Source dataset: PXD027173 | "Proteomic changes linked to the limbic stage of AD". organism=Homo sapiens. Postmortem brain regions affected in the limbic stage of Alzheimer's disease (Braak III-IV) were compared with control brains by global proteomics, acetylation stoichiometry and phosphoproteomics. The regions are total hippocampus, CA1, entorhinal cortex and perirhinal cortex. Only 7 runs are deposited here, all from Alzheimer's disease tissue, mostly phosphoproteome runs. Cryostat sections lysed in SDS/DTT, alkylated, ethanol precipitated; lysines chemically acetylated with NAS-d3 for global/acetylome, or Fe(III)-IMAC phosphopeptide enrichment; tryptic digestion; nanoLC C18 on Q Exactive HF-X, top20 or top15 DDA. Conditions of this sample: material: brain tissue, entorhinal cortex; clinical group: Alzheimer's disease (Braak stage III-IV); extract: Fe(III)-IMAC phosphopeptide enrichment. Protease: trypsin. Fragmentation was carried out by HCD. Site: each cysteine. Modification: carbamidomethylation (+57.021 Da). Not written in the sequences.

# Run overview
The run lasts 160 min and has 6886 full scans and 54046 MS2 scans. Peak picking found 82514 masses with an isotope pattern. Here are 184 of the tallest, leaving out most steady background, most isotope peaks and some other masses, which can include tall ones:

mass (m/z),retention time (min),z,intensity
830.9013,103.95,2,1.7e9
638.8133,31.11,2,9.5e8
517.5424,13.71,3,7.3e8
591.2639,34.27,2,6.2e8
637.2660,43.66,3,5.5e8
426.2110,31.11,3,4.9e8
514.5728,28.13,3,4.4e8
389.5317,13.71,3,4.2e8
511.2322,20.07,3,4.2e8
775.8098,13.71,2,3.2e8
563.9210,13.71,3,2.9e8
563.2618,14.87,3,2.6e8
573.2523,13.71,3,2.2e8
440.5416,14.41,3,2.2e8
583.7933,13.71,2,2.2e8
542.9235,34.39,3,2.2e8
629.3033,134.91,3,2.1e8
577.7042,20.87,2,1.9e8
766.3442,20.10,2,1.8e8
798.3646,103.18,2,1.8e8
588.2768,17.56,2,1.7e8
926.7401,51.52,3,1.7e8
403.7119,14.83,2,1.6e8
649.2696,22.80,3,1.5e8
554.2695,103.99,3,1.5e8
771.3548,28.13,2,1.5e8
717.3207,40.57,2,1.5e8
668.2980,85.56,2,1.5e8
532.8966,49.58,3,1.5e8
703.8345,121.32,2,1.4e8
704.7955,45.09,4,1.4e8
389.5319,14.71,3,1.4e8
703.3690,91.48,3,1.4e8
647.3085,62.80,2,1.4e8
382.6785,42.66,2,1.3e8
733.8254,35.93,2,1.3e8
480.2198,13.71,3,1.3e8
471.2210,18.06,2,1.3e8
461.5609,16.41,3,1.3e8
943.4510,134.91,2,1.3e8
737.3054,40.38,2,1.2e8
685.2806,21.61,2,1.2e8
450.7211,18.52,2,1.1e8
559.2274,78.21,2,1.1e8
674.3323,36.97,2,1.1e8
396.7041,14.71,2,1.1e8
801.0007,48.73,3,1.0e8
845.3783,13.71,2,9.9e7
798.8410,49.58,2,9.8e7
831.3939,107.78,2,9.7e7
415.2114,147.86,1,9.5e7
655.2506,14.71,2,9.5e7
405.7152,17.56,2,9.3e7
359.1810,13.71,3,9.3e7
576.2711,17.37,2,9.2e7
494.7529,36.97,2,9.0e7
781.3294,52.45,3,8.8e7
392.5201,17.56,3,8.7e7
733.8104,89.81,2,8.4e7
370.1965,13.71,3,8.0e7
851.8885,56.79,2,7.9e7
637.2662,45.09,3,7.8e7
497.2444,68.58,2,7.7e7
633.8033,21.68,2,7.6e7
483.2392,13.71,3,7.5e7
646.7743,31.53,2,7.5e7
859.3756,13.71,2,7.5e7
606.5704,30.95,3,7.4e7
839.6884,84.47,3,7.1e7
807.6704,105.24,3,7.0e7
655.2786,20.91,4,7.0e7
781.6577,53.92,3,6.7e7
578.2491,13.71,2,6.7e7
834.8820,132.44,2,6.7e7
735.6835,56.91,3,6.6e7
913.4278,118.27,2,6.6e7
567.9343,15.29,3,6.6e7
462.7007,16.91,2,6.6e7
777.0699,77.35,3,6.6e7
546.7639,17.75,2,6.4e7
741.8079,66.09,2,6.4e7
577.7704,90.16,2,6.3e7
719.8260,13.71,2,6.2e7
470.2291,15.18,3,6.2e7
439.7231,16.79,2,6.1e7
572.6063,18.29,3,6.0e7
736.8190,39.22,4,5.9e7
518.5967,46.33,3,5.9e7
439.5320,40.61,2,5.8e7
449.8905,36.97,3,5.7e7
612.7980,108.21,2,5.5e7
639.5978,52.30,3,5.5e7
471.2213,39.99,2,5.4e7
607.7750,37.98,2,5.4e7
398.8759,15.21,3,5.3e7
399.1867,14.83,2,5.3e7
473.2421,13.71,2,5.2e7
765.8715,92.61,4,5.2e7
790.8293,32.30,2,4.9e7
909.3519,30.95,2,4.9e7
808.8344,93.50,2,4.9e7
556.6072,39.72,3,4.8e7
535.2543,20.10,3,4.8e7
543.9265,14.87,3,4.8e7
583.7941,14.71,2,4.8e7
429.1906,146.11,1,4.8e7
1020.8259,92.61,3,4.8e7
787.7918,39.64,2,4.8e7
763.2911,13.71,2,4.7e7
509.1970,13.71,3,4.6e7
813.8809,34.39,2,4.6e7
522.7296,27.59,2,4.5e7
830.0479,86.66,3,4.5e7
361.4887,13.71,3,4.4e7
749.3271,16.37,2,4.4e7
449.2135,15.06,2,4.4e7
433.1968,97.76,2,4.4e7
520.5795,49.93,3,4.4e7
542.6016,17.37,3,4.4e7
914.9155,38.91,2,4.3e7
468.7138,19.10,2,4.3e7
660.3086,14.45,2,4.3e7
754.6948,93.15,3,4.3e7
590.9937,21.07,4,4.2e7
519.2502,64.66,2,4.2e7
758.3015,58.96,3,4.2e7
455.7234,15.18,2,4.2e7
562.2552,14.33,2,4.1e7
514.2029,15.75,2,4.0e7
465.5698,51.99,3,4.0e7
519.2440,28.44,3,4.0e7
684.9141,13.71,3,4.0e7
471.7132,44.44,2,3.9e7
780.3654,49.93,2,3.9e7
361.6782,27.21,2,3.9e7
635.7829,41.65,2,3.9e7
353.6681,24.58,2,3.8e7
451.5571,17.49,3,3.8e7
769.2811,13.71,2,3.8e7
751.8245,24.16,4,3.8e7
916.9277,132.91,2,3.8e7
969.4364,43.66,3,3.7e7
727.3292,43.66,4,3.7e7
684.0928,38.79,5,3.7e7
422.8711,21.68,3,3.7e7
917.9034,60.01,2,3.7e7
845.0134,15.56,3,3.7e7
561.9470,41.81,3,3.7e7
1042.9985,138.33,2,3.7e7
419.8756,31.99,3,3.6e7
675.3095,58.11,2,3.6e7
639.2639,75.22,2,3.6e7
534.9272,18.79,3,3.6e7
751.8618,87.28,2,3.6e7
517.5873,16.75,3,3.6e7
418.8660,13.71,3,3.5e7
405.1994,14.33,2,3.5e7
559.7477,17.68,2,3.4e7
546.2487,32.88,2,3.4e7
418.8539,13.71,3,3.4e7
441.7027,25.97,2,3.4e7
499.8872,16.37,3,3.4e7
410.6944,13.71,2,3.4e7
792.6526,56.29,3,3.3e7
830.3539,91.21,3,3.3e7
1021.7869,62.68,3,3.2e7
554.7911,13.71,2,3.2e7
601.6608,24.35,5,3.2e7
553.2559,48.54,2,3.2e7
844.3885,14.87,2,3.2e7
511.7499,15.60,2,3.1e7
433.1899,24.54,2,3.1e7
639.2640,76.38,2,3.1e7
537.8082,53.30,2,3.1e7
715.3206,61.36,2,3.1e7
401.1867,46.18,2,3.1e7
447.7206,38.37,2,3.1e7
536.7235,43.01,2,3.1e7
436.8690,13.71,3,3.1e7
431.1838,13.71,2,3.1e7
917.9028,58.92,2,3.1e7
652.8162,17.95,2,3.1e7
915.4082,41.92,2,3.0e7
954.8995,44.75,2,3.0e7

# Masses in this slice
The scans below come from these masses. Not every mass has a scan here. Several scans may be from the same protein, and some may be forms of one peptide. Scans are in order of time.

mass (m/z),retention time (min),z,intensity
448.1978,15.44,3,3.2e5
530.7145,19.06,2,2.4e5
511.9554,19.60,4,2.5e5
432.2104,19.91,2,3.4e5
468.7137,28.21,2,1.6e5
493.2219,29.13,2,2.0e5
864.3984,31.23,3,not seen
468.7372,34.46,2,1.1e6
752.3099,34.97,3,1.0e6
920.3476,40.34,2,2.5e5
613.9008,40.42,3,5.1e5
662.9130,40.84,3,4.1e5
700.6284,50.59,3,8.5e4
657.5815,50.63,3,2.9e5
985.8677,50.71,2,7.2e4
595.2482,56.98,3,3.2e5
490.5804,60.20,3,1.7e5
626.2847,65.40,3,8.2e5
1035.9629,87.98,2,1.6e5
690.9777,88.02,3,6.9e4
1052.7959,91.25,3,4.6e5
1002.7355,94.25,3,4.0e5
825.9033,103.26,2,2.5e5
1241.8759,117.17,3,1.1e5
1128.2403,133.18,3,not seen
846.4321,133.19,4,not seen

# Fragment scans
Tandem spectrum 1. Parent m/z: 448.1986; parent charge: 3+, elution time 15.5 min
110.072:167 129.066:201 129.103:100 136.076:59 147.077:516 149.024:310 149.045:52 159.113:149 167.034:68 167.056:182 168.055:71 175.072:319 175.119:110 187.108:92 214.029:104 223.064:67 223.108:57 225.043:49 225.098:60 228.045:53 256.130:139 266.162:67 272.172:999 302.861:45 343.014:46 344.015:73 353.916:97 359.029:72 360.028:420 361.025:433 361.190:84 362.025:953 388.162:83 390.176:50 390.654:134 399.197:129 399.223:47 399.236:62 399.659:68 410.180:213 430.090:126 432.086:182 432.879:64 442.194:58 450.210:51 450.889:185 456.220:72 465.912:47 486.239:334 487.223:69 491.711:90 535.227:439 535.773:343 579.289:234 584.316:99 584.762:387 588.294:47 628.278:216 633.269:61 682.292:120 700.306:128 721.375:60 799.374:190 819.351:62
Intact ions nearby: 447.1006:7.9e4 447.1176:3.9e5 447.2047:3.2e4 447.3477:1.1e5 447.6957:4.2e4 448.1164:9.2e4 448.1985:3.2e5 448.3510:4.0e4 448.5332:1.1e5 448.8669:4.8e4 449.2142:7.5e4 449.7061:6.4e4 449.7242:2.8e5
Peak identities:
175.119: y1
272.172: y2
682.292: y5
819.351: y6
410.180: y6++
491.711: y7++
535.227: y8++
584.762: y9++
390.176: y9+++
628.278: y10++
175.072: b2
456.220: y4-H3PO4
584.316: y5-H3PO4
721.375: y6-H3PO4
361.190: y6-H3PO4++
486.239: y8-H3PO4++
535.773: y9-H3PO4++
579.289: y10-H3PO4++
256.130: b3-H2O
487.223: b9-H3PO4++
147.077: a2
442.194: precursor-H2O+++
159.113: int. SV-CO
187.108: int. SV
266.162: int. HK
388.162: int. SYH
110.072: imm H
136.076: imm Y
Ranking:
1. SSVSYHKDS[Phospho]PR: 99%

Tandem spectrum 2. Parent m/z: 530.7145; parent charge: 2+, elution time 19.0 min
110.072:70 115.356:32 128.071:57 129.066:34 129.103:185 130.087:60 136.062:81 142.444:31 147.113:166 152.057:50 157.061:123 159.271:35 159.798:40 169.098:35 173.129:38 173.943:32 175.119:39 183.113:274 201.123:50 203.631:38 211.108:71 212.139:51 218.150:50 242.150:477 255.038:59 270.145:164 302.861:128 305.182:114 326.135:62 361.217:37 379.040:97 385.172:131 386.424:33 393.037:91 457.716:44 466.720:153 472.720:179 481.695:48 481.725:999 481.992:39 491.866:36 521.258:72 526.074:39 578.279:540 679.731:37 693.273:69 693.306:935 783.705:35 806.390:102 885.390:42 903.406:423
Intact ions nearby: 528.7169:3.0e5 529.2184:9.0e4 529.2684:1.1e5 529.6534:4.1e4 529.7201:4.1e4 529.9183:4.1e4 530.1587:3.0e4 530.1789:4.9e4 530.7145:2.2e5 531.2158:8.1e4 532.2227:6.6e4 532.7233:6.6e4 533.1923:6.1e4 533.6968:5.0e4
Peak identities:
147.113: y1
218.150: y2
305.182: y3
521.258: y5
578.279: y6
693.306: y7
806.390: y8
255.038: b2
129.103: y1-H2O
130.087: y1-NH3
201.123: y2-NH3
157.061: b2-H3PO4
270.145: b3-H3PO4
385.172: b4-H3PO4
481.725: precursor-H3PO4++
Ranking:
1. SS[Phospho]LDGSESAK: 50%
2. S[Phospho]SLDGSESAK: 50%
The site of the modification is ambiguous.

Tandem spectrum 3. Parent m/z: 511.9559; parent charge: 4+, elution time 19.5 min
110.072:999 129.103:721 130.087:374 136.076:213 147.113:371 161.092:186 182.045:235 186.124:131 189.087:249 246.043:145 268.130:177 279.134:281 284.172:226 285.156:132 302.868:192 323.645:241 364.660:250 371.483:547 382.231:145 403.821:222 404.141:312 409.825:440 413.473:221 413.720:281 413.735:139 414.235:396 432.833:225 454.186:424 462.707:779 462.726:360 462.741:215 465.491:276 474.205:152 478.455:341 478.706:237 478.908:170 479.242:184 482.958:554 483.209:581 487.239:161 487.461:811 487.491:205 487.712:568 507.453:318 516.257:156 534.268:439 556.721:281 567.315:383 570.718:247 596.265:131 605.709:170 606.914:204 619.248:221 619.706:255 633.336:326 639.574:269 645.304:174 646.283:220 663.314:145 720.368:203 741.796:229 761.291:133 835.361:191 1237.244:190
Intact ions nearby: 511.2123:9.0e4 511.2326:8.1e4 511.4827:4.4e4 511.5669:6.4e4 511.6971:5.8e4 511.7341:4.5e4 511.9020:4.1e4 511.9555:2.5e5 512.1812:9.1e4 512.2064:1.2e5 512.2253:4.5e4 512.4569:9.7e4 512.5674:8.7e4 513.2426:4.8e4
Peak identities:
147.113: y1
284.172: y2
534.268: y4
633.336: y5
720.368: y6
596.265: y10++
619.706: b9++
413.473: b9+++
129.103: y1-H2O
130.087: y1-NH3
516.257: y4-H2O
619.248: b5-H3PO4
570.718: b9-H3PO4++
487.461: precursor-H3PO4++++
507.453: precursor-H2O++++
110.072: imm H
136.076: imm Y
487.712: precursor-H3PO4++++ M+1
Ranking:
1. DRDS[Phospho]YHSCHSSVSYHK: 95%

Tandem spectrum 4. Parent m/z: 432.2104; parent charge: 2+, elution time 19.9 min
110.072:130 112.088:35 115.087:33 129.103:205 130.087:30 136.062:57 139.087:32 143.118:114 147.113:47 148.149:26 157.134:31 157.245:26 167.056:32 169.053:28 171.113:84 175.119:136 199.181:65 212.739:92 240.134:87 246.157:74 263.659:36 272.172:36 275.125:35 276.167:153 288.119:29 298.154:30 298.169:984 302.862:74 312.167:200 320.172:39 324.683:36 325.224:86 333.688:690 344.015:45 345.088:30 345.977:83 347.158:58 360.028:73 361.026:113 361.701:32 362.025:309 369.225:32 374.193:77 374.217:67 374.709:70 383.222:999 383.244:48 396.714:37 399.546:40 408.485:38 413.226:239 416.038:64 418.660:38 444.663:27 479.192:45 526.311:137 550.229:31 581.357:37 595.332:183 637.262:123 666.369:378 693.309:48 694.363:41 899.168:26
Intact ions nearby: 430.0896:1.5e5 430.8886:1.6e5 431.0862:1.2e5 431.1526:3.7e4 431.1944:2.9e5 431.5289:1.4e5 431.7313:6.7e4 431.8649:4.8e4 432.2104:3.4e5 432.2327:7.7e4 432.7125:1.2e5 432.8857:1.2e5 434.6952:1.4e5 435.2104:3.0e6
Peak identities:
175.119: y1
276.167: y2
413.226: y3
526.311: y4
263.659: y4++
693.309: y5
347.158: y5++
171.113: b2
595.332: y5-H3PO4
298.169: y5-H3PO4++
666.369: y6-H3PO4
333.688: y6-H3PO4++
240.134: b3-H3PO4
143.118: a2
383.222: precursor-H3PO4++
110.072: imm H
112.088: imm R-NH3
Ranking:
1. VAS[Phospho]LHTR: 99%

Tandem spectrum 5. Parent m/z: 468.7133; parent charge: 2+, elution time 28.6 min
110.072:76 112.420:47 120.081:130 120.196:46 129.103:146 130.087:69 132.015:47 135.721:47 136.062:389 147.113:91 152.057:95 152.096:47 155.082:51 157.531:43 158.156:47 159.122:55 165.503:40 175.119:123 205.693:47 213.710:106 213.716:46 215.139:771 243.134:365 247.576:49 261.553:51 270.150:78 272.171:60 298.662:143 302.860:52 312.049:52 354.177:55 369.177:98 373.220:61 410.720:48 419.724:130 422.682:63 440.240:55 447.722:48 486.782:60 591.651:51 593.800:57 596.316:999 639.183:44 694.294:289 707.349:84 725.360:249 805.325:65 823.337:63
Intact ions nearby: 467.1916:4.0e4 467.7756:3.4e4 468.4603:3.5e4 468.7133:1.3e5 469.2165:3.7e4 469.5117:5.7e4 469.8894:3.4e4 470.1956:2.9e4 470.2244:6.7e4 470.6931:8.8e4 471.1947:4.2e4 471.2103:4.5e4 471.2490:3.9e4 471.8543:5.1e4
Peak identities:
175.119: y1
373.220: y3
694.294: y6
823.337: y7
243.134: b2
270.150: y5-H3PO4++
596.316: y6-H3PO4
298.662: y6-H3PO4++
725.360: y7-H3PO4
805.325: y7-H2O
369.177: b4-H3PO4
215.139: a2
419.724: precursor-H3PO4++
Ranking:
1. LEGS[Phospho]PPTR: 95%

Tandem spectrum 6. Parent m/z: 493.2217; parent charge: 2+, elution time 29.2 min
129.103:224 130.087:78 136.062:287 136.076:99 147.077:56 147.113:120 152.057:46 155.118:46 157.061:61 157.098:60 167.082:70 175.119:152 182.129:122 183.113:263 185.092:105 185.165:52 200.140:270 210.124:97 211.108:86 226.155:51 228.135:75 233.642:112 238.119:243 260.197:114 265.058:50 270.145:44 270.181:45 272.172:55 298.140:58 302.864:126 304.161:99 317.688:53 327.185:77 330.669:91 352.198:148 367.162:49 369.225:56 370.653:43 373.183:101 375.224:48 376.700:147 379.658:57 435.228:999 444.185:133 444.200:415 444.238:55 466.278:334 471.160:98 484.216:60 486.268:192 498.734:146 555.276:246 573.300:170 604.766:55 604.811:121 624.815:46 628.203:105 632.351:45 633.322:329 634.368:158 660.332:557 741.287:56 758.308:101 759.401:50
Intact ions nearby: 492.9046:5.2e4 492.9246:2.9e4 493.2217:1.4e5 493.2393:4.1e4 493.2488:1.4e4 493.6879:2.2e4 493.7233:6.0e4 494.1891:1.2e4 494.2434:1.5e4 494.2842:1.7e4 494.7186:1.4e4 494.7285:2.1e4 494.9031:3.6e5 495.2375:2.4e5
Peak identities:
175.119: y1
304.161: y2
471.160: y3
758.308: y6
379.658: y6++
228.135: b2
373.183: y3-H3PO4
486.268: y4-H3PO4
573.300: y5-H3PO4
660.332: y6-H3PO4
741.287: y6-NH3
330.669: y6-H3PO4++
370.653: y6-H2O++
759.401: y7-H3PO4
210.124: b2-H2O
211.108: b2-NH3
298.140: b3-NH3
200.140: a2
484.216: precursor-H2O++
Ranking:
1. QVSSLS[Phospho]ER: 99%

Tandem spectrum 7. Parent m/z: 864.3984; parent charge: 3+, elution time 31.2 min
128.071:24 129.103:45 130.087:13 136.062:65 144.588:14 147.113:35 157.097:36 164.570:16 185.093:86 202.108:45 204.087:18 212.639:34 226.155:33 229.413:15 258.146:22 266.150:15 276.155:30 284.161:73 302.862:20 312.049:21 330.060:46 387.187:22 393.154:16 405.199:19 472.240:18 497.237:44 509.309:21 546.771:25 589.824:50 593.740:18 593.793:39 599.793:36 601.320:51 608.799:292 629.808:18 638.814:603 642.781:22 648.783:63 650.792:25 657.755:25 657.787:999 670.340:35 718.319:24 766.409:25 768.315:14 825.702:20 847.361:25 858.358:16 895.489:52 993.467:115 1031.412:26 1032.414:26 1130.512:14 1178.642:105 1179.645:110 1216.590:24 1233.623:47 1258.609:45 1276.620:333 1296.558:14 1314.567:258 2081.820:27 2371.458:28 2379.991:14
Peak identities: -
Ranking: no reliable match

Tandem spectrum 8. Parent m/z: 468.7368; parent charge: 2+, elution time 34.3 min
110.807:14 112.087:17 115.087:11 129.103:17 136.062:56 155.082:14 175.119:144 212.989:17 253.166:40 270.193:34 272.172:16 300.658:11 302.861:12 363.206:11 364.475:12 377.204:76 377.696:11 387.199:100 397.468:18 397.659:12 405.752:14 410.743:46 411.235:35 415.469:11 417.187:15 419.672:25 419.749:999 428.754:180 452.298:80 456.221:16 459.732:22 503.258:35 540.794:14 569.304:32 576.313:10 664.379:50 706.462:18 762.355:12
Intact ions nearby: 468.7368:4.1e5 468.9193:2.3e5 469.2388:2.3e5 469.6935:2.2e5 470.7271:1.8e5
Peak identities:
175.119: y1
387.199: y3
270.193: b2
762.355: b6
456.221: y4-H3PO4
569.304: y5-H3PO4
363.206: y6-H3PO4++
253.166: b2-NH3
452.298: b4-H3PO4
664.379: b6-H3PO4
419.749: precursor-H3PO4++
459.732: precursor-H2O++
112.087: imm R-NH3
Ranking:
1. LRIS[Phospho]PDR: 99%

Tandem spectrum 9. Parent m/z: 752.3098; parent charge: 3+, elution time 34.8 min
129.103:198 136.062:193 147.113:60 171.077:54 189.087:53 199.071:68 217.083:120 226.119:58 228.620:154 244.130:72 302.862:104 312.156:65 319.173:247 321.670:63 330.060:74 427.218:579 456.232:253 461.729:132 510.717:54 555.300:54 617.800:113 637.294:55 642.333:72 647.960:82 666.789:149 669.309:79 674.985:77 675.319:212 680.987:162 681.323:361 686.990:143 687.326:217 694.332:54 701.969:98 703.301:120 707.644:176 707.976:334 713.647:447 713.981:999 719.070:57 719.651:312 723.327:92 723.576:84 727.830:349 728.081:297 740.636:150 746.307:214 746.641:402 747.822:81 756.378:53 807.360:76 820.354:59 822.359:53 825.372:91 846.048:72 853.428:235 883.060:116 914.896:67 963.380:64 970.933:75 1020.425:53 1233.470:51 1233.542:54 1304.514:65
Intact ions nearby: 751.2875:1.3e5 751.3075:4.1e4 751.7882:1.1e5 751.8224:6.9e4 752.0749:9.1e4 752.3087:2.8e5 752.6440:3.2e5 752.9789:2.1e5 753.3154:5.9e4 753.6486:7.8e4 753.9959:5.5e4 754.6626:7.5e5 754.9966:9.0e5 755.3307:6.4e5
Peak identities:
319.173: y3
456.232: y4
228.620: y4++
555.300: y5
642.333: y6
321.670: y6++
756.378: y7
853.428: y8
427.218: y8++
1020.425: y9
510.717: y9++
666.789: y12++
963.380: y17++
217.083: b2
461.729: y9-H3PO4++
617.800: y12-H3PO4++
820.354: y15-H3PO4++
970.933: y18-H3PO4++
199.071: b2-H2O
312.156: b3-H2O
637.294: b6-H2O
825.372: b8-H3PO4
1304.514: b12-H3PO4
189.087: a2
719.651: precursor-H3PO4+++
746.307: precursor-H2O+++
746.641: precursor-NH3+++
Ranking:
1. ESLSTHTS[Phospho]PSQS[Phospho]PNSVHGSR: 80%
2. ESLSTHT[Phospho]SPSQS[Phospho]PNSVHGSR: 15%
The site of the modification is ambiguous.

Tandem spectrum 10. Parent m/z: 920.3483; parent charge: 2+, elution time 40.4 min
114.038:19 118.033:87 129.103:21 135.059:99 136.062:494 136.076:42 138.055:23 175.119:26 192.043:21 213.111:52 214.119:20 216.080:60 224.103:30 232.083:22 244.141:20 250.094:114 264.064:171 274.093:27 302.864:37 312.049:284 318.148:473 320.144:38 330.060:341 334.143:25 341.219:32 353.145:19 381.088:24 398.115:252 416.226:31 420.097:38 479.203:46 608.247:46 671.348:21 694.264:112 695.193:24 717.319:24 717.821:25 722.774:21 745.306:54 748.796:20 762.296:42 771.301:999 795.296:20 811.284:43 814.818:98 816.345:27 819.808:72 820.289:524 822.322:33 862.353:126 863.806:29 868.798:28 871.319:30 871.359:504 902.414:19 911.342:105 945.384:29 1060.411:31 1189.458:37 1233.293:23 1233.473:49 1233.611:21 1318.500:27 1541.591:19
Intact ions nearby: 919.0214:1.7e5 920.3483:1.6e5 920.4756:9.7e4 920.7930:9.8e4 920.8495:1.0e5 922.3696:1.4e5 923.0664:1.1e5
Peak identities:
175.119: y1
479.203: y4
608.247: y5
745.306: y6
816.345: y7
945.384: y8
1060.411: y9
1189.458: y10
1318.500: y11
820.289: y14++
863.806: y15++
244.141: y2-H2O
694.264: y12-H3PO4++
722.774: y13-H3PO4++
1541.591: y14-H3PO4
771.301: y14-H3PO4++
811.284: y14-H2O++
814.818: y15-H3PO4++
871.359: precursor-H3PO4++
911.342: precursor-H2O++
695.193: int. PGS[Phospho]EED
Ranking:
1. LSPGS[Phospho]EEDEAHEGCSR: 99%

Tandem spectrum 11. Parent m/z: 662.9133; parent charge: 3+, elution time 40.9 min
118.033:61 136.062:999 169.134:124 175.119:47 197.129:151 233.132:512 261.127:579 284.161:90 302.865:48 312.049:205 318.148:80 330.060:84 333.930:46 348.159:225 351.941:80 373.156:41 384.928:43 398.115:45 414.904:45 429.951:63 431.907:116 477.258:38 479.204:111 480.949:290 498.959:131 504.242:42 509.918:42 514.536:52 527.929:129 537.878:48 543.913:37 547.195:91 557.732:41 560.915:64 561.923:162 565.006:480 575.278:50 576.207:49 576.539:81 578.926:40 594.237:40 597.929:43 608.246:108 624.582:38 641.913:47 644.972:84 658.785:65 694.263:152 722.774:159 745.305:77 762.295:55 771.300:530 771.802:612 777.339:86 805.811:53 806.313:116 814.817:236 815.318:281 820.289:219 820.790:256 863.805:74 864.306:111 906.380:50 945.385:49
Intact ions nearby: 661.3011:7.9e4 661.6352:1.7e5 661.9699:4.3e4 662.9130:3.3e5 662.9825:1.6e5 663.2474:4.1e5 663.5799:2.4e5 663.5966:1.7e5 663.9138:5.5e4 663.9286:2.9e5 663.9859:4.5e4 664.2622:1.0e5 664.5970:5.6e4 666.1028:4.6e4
Relative to scan 10, the neutral mass is about 147.04 Da heavier. The peaks in common include that scan's y1, y4, y5, y6, y8, y14++ and y15++.
Peak identities:
175.119: y1
479.204: y4
608.246: y5
745.305: y6
373.156: y6++
945.385: y8
820.289: y14++
547.195: y14+++
863.805: y15++
576.207: y15+++
261.127: b2
348.159: b3
694.263: y12-H3PO4++
722.774: y13-H3PO4++
771.300: y14-H3PO4++
814.817: y15-H3PO4++
197.129: b2-CH4SO
284.161: b3-CH4SO
233.132: a2
576.539: y15+++ M+1
771.802: y14-H3PO4++ M+1
815.318: y15-H3PO4++ M+1
820.790: y14++ M+1
864.306: y15++ M+1
Ranking:
1. M[Oxidation]LSPGS[Phospho]EEDEAHEGCSR: 99%

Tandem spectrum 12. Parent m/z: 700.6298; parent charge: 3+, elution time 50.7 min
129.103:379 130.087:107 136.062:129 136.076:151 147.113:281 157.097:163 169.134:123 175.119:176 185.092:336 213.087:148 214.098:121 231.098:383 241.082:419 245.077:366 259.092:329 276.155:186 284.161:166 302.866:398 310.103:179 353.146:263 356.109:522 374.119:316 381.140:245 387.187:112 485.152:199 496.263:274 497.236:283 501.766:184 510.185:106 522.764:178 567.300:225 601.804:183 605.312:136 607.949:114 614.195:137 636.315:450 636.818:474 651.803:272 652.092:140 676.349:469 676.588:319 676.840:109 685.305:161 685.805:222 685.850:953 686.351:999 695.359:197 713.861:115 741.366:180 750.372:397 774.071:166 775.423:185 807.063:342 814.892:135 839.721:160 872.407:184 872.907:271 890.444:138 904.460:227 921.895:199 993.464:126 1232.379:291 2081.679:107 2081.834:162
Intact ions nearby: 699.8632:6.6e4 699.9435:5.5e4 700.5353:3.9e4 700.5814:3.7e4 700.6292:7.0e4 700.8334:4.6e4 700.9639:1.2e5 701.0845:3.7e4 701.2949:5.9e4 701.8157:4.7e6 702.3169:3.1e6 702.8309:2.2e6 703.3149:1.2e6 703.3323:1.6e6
Peak identities:
175.119: y1
496.263: y4
567.300: y5
695.359: y6
501.766: y9++
601.804: y11++
685.305: y12++
259.092: b2
374.119: b3
872.407: y8-NH3
636.315: y12-H3PO4++
685.850: y13-H3PO4++
750.372: y14-H3PO4++
814.892: y15-H3PO4++
241.082: b2-H2O
356.109: b3-H2O
485.152: b4-H2O
614.195: b5-H2O
231.098: a2
636.818: y12-H3PO4++ M+1
685.805: y12++ M+1
686.351: y13-H3PO4++ M+1
Ranking:
1. EEDEEVS[Phospho]AELGHQAPSHR: 99%

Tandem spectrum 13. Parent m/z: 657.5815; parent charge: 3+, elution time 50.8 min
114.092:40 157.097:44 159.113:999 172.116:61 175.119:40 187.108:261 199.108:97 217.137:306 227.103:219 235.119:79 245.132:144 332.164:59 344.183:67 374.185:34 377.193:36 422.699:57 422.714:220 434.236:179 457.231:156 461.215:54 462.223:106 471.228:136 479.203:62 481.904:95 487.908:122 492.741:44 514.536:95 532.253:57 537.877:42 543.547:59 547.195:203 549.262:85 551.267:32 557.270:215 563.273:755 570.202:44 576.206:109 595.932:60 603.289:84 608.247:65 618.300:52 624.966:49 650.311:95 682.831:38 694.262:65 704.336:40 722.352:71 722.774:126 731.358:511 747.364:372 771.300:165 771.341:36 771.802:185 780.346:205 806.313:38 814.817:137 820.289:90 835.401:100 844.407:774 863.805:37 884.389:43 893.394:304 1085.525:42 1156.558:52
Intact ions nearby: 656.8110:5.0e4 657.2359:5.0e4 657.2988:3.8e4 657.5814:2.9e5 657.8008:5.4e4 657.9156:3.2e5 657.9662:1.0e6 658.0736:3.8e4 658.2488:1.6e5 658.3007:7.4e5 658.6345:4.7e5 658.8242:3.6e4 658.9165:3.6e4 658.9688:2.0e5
Compared with scan 11, this peptide measures about 16.00 Da lighter. Recurring here: that scan's y1, y4, y5, y14++, y14+++, y15++ and y15+++. Moved by the same mass: that scan's b2 to 245.132, b3 to 332.164.
Peak identities:
175.119: y1
479.203: y4
608.247: y5
820.289: y14++
547.195: y14+++
863.805: y15++
576.206: y15+++
245.132: b2
332.164: b3
694.262: y12-H3PO4++
722.774: y13-H3PO4++
771.300: y14-H3PO4++
814.817: y15-H3PO4++
806.313: b15-H3PO4++
217.137: a2
771.802: y14-H3PO4++ M+1
Ranking:
1. MLSPGS[Phospho]EEDEAHEGCSR: 90%

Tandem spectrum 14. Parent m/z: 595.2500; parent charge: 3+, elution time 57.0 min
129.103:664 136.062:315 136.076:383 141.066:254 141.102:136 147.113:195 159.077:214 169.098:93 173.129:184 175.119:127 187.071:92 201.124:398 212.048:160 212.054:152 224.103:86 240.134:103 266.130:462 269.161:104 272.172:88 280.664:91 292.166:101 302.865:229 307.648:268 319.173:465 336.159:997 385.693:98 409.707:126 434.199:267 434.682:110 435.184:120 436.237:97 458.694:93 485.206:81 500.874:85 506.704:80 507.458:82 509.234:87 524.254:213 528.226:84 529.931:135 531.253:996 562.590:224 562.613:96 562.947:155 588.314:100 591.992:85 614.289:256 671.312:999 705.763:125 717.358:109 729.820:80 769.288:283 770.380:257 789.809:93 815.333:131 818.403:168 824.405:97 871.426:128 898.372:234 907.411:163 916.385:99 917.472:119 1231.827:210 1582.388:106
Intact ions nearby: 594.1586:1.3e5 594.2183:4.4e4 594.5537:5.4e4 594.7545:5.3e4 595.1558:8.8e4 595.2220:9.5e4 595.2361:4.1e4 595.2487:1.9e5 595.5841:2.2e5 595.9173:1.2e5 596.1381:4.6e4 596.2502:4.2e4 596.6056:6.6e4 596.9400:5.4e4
Peak identities:
175.119: y1
319.173: y3
434.199: y4
531.253: y5
266.130: y5++
769.288: y7
434.682: y8++
485.206: y9++
292.166: b2
815.333: b6
916.385: b7
458.694: b7++
614.289: y6-H3PO4
307.648: y6-H3PO4++
671.312: y7-H3PO4
336.159: y7-H3PO4++
770.380: y8-H3PO4
385.693: y8-H3PO4++
871.426: y9-H3PO4
588.314: b5-H3PO4
717.358: b6-H3PO4
818.403: b7-H3PO4
898.372: b7-H2O
409.707: b7-H3PO4++
917.472: b8-H3PO4
528.226: b9-NH3++
562.590: precursor-H3PO4+++
173.129: int. TV-CO
201.124: int. TV
136.076: imm Y
435.184: y8++ M+1
Ranking:
1. YKNS[Phospho]LETVGT[Phospho]PDSGR: 98%

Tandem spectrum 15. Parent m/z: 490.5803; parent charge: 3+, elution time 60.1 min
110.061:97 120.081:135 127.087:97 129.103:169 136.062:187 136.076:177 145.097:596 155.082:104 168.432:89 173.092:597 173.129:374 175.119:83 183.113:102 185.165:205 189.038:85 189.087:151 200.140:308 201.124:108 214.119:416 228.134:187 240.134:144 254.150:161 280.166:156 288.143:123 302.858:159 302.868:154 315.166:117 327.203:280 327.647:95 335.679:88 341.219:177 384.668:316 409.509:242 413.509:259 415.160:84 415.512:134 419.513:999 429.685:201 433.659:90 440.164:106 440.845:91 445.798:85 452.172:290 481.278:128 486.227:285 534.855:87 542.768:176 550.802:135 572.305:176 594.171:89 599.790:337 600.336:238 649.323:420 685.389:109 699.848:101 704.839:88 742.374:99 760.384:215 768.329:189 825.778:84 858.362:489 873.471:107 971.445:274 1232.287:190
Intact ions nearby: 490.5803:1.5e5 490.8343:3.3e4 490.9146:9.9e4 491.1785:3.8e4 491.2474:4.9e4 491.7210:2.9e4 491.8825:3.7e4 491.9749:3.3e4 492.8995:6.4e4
Peak identities:
415.160: y3
858.362: y7
429.685: y7++
971.445: y8
486.227: y8++
542.768: y9++
599.790: y10++
649.323: y11++
699.848: y12++
173.092: b2
189.087: y2-H3PO4
327.647: y5-H2O++
760.384: y7-H3PO4
873.471: y8-H3PO4
550.802: y10-H3PO4++
600.336: y11-H3PO4++
155.082: b2-H2O
254.150: b3-H2O
481.278: b5-H2O
145.097: a2
315.166: int. TVN
327.203: int. VNL
341.219: int. NLL
Ranking:
1. ATVNLLGEEKKST[Phospho]: 65%
2. ATVNLLGEEKKS[Phospho]T: 35%
The site of the modification is ambiguous.

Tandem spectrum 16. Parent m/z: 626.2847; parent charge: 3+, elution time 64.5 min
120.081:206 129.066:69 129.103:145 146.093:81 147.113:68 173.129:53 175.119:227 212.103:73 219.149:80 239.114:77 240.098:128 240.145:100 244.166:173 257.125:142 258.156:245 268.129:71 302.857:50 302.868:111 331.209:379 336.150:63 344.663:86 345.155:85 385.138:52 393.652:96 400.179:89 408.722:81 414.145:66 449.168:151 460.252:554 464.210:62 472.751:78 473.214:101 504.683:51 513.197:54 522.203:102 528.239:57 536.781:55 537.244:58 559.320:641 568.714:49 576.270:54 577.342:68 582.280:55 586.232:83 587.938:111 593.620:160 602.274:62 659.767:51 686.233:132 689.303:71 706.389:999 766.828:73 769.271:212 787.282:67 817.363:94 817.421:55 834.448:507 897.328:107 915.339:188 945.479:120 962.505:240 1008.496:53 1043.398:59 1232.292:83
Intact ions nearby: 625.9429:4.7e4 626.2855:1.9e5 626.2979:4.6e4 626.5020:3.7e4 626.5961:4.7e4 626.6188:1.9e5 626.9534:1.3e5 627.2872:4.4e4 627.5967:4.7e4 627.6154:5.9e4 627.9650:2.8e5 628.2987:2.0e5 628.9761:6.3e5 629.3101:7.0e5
Peak identities:
175.119: y1
331.209: y3
460.252: y4
559.320: y5
706.389: y6
834.448: y7
962.505: y8
258.156: b2
686.233: b6
787.282: b7
915.339: b8
1043.398: b9
522.203: b9++
586.232: b10++
659.767: b11++
817.421: y7-NH3
408.722: y7-H2O++
945.479: y8-NH3
472.751: y8-H2O++
536.781: y9-H2O++
240.145: b2-H2O
689.303: b7-H3PO4
769.271: b7-H2O
345.155: b7-H3PO4++
385.138: b7-H2O++
817.363: b8-H3PO4
897.328: b8-H2O
449.168: b8-H2O++
473.214: b9-H3PO4++
513.197: b9-H2O++
537.244: b10-H3PO4++
593.620: precursor-H3PO4+++
257.125: int. QQ
120.081: imm F
Ranking:
1. RTS[Phospho]M[Oxidation]GGTQQQFVEGVR: 90%
2. RT[Phospho]SM[Oxidation]GGTQQQFVEGVR: 10%
The site of the modification is ambiguous.

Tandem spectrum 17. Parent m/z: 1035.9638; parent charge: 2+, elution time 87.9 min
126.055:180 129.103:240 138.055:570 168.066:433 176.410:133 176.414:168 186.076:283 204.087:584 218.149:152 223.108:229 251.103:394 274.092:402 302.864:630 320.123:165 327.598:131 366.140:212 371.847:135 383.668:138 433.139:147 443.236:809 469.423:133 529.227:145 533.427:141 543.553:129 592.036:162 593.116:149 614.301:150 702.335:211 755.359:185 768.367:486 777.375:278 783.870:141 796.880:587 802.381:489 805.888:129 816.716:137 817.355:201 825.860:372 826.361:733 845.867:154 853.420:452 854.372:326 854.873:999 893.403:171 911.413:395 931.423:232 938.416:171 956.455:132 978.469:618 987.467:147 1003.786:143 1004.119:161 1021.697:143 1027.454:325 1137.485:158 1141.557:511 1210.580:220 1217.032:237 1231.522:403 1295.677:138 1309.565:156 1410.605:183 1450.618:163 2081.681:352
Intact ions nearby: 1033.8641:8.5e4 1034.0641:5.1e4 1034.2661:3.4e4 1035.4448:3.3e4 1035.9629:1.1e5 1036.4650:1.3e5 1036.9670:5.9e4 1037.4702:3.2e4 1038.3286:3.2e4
Peak identities:
443.236: y4
614.301: y6
802.381: y8
931.423: y9
1141.557: y11
825.860: y16++
854.372: y17++
251.103: b2
1210.580: y12-H3PO4
223.108: a2
1027.454: precursor-NH3++
826.361: y16++ M+1
Ranking:
1. SYLGPGSTS[Phospho]PLETSGNPNGR: 85%

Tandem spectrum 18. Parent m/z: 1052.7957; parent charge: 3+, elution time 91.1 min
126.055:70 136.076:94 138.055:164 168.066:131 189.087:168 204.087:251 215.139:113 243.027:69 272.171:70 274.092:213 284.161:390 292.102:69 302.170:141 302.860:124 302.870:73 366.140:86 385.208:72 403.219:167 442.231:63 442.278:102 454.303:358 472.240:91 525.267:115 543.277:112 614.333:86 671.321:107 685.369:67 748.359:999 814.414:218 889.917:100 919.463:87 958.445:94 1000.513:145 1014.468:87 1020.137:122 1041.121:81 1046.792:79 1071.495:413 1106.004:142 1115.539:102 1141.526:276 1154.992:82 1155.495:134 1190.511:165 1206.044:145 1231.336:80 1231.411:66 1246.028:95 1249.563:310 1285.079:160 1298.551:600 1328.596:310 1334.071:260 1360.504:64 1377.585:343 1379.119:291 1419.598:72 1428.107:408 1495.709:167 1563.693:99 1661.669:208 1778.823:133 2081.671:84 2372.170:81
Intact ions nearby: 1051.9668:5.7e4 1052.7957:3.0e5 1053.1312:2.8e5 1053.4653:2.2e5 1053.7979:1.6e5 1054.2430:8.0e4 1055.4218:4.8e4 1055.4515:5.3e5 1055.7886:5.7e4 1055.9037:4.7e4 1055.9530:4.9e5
Peak identities:
454.303: y4
614.333: y5
685.369: y6
814.414: y7
1000.513: y9
1115.539: y10
671.321: y12++
1495.709: y14
748.359: y14++
1778.823: y17
889.917: y17++
958.445: y18++
1071.495: y20++
1154.992: y21++
1190.511: y22++
1298.551: y24++
1334.071: y25++
1377.585: y26++
1428.107: y27++
189.087: b2
302.170: b3
403.219: b4
1661.669: b16
1106.004: y21-H3PO4++
1141.526: y22-H3PO4++
1206.044: y23-H3PO4++
1246.028: y23-H2O++
1249.563: y24-H3PO4++
1285.079: y25-H3PO4++
1328.596: y26-H3PO4++
1379.119: y27-H3PO4++
1419.598: y27-NH3++
284.161: b3-H2O
385.208: b4-H2O
472.240: b5-H2O
543.277: b6-H2O
1014.468: b11-H3PO4
1563.693: b16-H3PO4
1020.137: precursor-H3PO4+++
1046.792: precursor-H2O+++
215.139: int. IT
1155.495: y21++ M+1
Ranking:
1. TSITSASEAS[Phospho]PEHGPEPGPEDSVEACPPIK: 99%

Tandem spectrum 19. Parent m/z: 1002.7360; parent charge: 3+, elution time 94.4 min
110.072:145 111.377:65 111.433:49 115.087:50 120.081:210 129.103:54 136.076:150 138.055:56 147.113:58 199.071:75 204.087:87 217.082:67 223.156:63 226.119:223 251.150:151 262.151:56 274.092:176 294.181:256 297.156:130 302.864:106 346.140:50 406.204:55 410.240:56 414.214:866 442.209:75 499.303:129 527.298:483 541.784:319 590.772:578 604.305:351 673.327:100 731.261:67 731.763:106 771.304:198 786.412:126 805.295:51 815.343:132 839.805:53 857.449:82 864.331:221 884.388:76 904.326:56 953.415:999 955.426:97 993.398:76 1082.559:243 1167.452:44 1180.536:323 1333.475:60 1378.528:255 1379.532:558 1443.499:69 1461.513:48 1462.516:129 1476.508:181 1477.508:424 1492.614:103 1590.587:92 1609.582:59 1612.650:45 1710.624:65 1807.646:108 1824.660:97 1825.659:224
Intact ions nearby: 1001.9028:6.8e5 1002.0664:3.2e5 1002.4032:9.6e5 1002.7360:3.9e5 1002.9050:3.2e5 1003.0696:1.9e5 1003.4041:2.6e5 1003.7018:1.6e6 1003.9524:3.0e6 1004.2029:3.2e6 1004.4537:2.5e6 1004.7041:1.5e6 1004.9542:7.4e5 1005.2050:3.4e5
Peak identities:
262.151: y2
406.204: y4
604.305: y6
771.304: y7
884.388: y8
955.426: y9
1180.536: y11
590.772: y11++
217.082: b2
1461.513: b12
731.261: b12++
1824.660: b15
673.327: y7-H3PO4
786.412: y8-H3PO4
857.449: y9-H3PO4
1082.559: y11-H3PO4
541.784: y11-H3PO4++
199.071: b2-H2O
1443.499: b12-H2O
297.156: int. PQA
410.240: int. PQAL
110.072: imm H
120.081: imm F
136.076: imm Y
731.763: b12++ M+1
1462.516: b12 M+1
1825.659: b15 M+1
Ranking:
1. ESYSDSM[Oxidation]HSYEEFSEPQALS[Phospho]PTGSSR with an M+2 precursor: 90%

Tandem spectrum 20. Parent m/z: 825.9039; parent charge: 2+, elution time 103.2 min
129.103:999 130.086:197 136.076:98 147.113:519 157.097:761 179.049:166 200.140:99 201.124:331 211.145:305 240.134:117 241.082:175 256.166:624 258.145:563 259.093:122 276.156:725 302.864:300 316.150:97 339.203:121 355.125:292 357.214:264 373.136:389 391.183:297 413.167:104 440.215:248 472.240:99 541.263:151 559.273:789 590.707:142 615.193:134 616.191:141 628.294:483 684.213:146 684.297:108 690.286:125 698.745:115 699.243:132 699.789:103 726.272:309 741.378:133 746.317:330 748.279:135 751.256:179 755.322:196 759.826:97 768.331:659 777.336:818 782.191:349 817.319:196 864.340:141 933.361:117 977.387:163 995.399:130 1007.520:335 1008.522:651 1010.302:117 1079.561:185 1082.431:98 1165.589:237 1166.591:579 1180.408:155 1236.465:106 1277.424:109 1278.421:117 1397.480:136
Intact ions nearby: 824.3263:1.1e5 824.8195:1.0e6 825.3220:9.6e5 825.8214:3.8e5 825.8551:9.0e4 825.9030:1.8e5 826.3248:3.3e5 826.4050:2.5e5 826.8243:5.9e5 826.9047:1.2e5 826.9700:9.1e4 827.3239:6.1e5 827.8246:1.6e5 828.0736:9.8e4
Peak identities:
147.113: y1
684.297: y6
1007.520: y9
1165.589: y11
259.093: b2
373.136: b3
129.103: y1-H2O
130.086: y1-NH3
241.082: b2-H2O
355.125: b3-H2O
Ranking:
1. EENISAPLISSS[Phospho]PVK: 45%
2. EENISAPLIS[Phospho]SSPVK: 25%
3. EENISAPLISS[Phospho]SPVK: 20%
The site of the modification is ambiguous.

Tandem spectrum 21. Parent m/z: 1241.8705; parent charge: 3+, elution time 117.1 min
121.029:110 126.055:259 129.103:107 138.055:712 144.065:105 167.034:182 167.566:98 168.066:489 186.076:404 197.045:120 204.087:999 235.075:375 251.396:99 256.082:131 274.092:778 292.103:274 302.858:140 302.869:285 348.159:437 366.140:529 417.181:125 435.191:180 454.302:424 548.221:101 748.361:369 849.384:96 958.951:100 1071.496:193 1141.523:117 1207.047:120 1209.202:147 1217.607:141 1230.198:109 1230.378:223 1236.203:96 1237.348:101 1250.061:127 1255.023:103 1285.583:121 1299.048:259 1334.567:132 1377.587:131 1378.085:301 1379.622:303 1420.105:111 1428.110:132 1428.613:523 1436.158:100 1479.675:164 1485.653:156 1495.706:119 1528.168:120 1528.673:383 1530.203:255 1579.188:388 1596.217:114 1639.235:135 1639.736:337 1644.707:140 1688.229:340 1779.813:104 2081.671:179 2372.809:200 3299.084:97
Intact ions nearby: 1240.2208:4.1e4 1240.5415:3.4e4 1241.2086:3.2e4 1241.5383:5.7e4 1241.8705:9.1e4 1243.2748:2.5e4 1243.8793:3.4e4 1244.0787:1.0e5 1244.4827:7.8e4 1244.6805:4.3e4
Peak identities:
454.302: y4
1495.706: y14
748.361: y14++
1071.496: y20++
1377.587: y26++
1428.110: y27++
1528.168: y29++
235.075: b2
348.159: b3
435.191: b4
129.103: y1-H2O
1141.523: y22-H3PO4++
417.181: b4-H2O
548.221: b5-H2O
849.384: b8-H2O
1378.085: y26++ M+1
1428.613: y27++ M+1
1528.673: y29++ M+1
Ranking:
1. M[Oxidation]SLSMTSITSASEAS[Phospho]PEHGPEPGPEDSVEACPPIK with an M+2 precursor: 85%

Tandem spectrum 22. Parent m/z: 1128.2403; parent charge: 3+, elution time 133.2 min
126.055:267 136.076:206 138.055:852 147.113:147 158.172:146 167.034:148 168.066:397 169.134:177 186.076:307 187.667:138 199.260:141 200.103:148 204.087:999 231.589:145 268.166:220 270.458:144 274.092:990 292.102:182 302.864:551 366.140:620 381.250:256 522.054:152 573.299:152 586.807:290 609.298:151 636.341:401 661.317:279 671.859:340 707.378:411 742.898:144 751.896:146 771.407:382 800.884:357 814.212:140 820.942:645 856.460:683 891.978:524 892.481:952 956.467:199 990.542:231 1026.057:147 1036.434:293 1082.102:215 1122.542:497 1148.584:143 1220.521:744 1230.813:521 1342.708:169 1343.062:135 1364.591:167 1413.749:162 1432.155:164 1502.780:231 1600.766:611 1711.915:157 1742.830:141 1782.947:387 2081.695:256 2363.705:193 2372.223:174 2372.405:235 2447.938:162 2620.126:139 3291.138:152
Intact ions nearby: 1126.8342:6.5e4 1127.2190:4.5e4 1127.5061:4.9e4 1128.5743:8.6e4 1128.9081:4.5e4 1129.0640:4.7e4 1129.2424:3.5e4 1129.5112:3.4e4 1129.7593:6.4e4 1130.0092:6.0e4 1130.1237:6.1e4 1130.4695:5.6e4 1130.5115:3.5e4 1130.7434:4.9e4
Peak identities:
147.113: y1
661.317: y7
1036.434: y10
1220.521: y12
1600.766: y16
800.884: y16++
1742.830: y18
609.298: b5
586.807: b11++
636.341: b12++
1342.708: b13
671.859: b13++
1413.749: b14
707.378: b14++
771.407: b15++
820.942: b16++
1711.915: b17
856.460: b17++
1782.947: b18
891.978: b18++
1082.102: b22++
1122.542: y12-H3PO4
1502.780: y16-H3PO4
751.896: y16-H3PO4++
200.103: int. AQ
268.166: int. PVA
381.250: int. PVAL
892.481: b18++ M+1
Ranking:
1. RPPEEPPVAAQVAAQVAAPVALPSPPT[Phospho]PSDGGTK: 70%
2. RPPEEPPVAAQVAAQVAAPVALPS[Phospho]PPTPSDGGTK: 20%
The site of the modification is ambiguous.

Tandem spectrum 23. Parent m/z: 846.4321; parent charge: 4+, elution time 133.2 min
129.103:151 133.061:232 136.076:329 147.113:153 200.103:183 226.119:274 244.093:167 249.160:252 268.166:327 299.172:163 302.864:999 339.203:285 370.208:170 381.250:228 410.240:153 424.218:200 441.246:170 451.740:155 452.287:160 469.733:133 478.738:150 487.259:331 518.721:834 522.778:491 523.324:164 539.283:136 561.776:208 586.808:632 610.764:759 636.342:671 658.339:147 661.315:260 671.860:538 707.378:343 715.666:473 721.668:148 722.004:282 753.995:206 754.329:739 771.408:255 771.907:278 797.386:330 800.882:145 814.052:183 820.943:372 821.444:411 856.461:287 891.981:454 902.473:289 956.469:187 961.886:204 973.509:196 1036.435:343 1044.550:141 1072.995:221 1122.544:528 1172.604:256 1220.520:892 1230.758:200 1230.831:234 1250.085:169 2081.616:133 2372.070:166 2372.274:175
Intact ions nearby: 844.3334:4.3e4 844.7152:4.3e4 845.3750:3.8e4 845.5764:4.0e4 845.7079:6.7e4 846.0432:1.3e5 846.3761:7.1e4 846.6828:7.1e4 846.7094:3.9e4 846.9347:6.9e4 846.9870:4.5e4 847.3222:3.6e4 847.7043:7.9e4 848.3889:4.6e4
Peak identities:
147.113: y1
661.315: y7
1036.435: y10
518.721: y10++
1220.520: y12
610.764: y12++
800.882: y16++
902.473: b8
451.740: b8++
973.509: b9
487.259: b9++
1044.550: b10
522.778: b10++
1172.604: b11
586.808: b11++
636.342: b12++
671.860: b13++
707.378: b14++
771.408: b15++
820.943: b16++
856.461: b17++
891.981: b18++
129.103: y1-H2O
469.733: y10-H3PO4++
1122.544: y12-H3PO4
561.776: y12-H3PO4++
200.103: int. AQ
268.166: int. PVA
299.172: int. AQV
339.203: int. PVAA
370.208: int. VAAQ
381.250: int. PVAL
771.907: b15++ M+1
821.444: b16++ M+1
Ranking:
1. RPPEEPPVAAQVAAQVAAPVALPSPPT[Phospho]PSDGGTK: 80%

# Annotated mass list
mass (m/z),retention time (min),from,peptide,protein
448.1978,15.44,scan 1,SSVSYHKDS[Phospho]PR,UNC13A
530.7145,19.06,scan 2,SS[Phospho]LDGSESAK (site uncertain),GPR162
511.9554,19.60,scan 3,DRDS[Phospho]YHSCHSSVSYHK,UNC13A
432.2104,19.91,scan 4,VAS[Phospho]LHTR,RBSN
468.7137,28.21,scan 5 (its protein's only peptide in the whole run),LEGS[Phospho]PPTR,TMEM200C (rests on one peptide)
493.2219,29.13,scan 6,QVSSLS[Phospho]ER,PLCD3
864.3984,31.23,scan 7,unknown,-
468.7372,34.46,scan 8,LRIS[Phospho]PDR,MIF
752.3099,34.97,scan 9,ESLSTHTS[Phospho]PSQS[Phospho]PNSVHGSR (site uncertain),RBSN
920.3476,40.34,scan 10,LSPGS[Phospho]EEDEAHEGCSR,SYT7
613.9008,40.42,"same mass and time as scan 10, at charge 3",LSPGS[Phospho]EEDEAHEGCSR,SYT7
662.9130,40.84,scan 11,M[Oxidation]LSPGS[Phospho]EEDEAHEGCSR,SYT7
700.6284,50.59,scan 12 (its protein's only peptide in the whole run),EEDEEVS[Phospho]AELGHQAPSHR,HRC (rests on one peptide)
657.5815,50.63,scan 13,MLSPGS[Phospho]EEDEAHEGCSR,SYT7
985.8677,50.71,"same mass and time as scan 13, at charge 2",MLSPGS[Phospho]EEDEAHEGCSR,SYT7
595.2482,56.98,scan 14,YKNS[Phospho]LETVGT[Phospho]PDSGR,SYT7
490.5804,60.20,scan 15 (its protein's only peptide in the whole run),ATVNLLGEEKKST[Phospho] (site uncertain),REEP5 (rests on one peptide)
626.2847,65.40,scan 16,RTS[Phospho]M[Oxidation]GGTQQQFVEGVR (site uncertain),CTNNB1
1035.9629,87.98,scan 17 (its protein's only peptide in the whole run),SYLGPGSTS[Phospho]PLETSGNPNGR,SLC6A17 (rests on one peptide)
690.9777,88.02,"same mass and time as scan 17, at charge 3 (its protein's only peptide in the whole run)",SYLGPGSTS[Phospho]PLETSGNPNGR,SLC6A17 (rests on one peptide)
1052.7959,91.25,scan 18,TSITSASEAS[Phospho]PEHGPEPGPEDSVEACPPIK,APBA2
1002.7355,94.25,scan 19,ESYSDSM[Oxidation]HSYEEFSEPQALS[Phospho]PTGSSR with an M+2 precursor,UNC13A
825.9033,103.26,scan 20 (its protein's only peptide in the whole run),EENISAPLISSS[Phospho]PVK (site uncertain),FRMD3 (rests on one peptide)
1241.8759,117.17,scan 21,M[Oxidation]SLSMTSITSASEAS[Phospho]PEHGPEPGPEDSVEACPPIK with an M+2 precursor,APBA2
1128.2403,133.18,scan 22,RPPEEPPVAAQVAAQVAAPVALPSPPT[Phospho]PSDGGTK (site uncertain),PLCD3
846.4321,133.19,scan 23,RPPEEPPVAAQVAAQVAAPVALPSPPT[Phospho]PSDGGTK (uncertain),"PLCD3, if the peptide is right"

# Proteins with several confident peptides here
- Scans 1, 3 and 19: 3 peptides of Protein unc-13 homolog A (UNC13A, Q9UPW8). These scans cover residues 237-262 and 297-316 of its 1703 residues.
- Scans 4 and 9: 2 peptides of Rabenosyn-5 (RBSN, Q9H1K0). These scans cover residues 208-227 and 539-545 of its 784 residues.
- Scans 6 and 22: 2 peptides of 1-phosphatidylinositol 4,5-bisphosphate phosphodiesterase delta-3 (PLCD3, Q8N3E9). These scans cover residues 11-44 and 554-561 of its 789 residues. Scan 23 may belong here too.
- Scans 10, 11, 13 and 14: 3 peptides of Synaptotagmin-7 (SYT7, O43581). These scans cover residues 49-63 and 117-133 of its 403 residues.
- Scans 18 and 21: 2 peptides of Amyloid-beta A4 precursor protein-binding family A member 2 (APBA2, Q99767). These scans cover residues 235-269 of its 749 residues.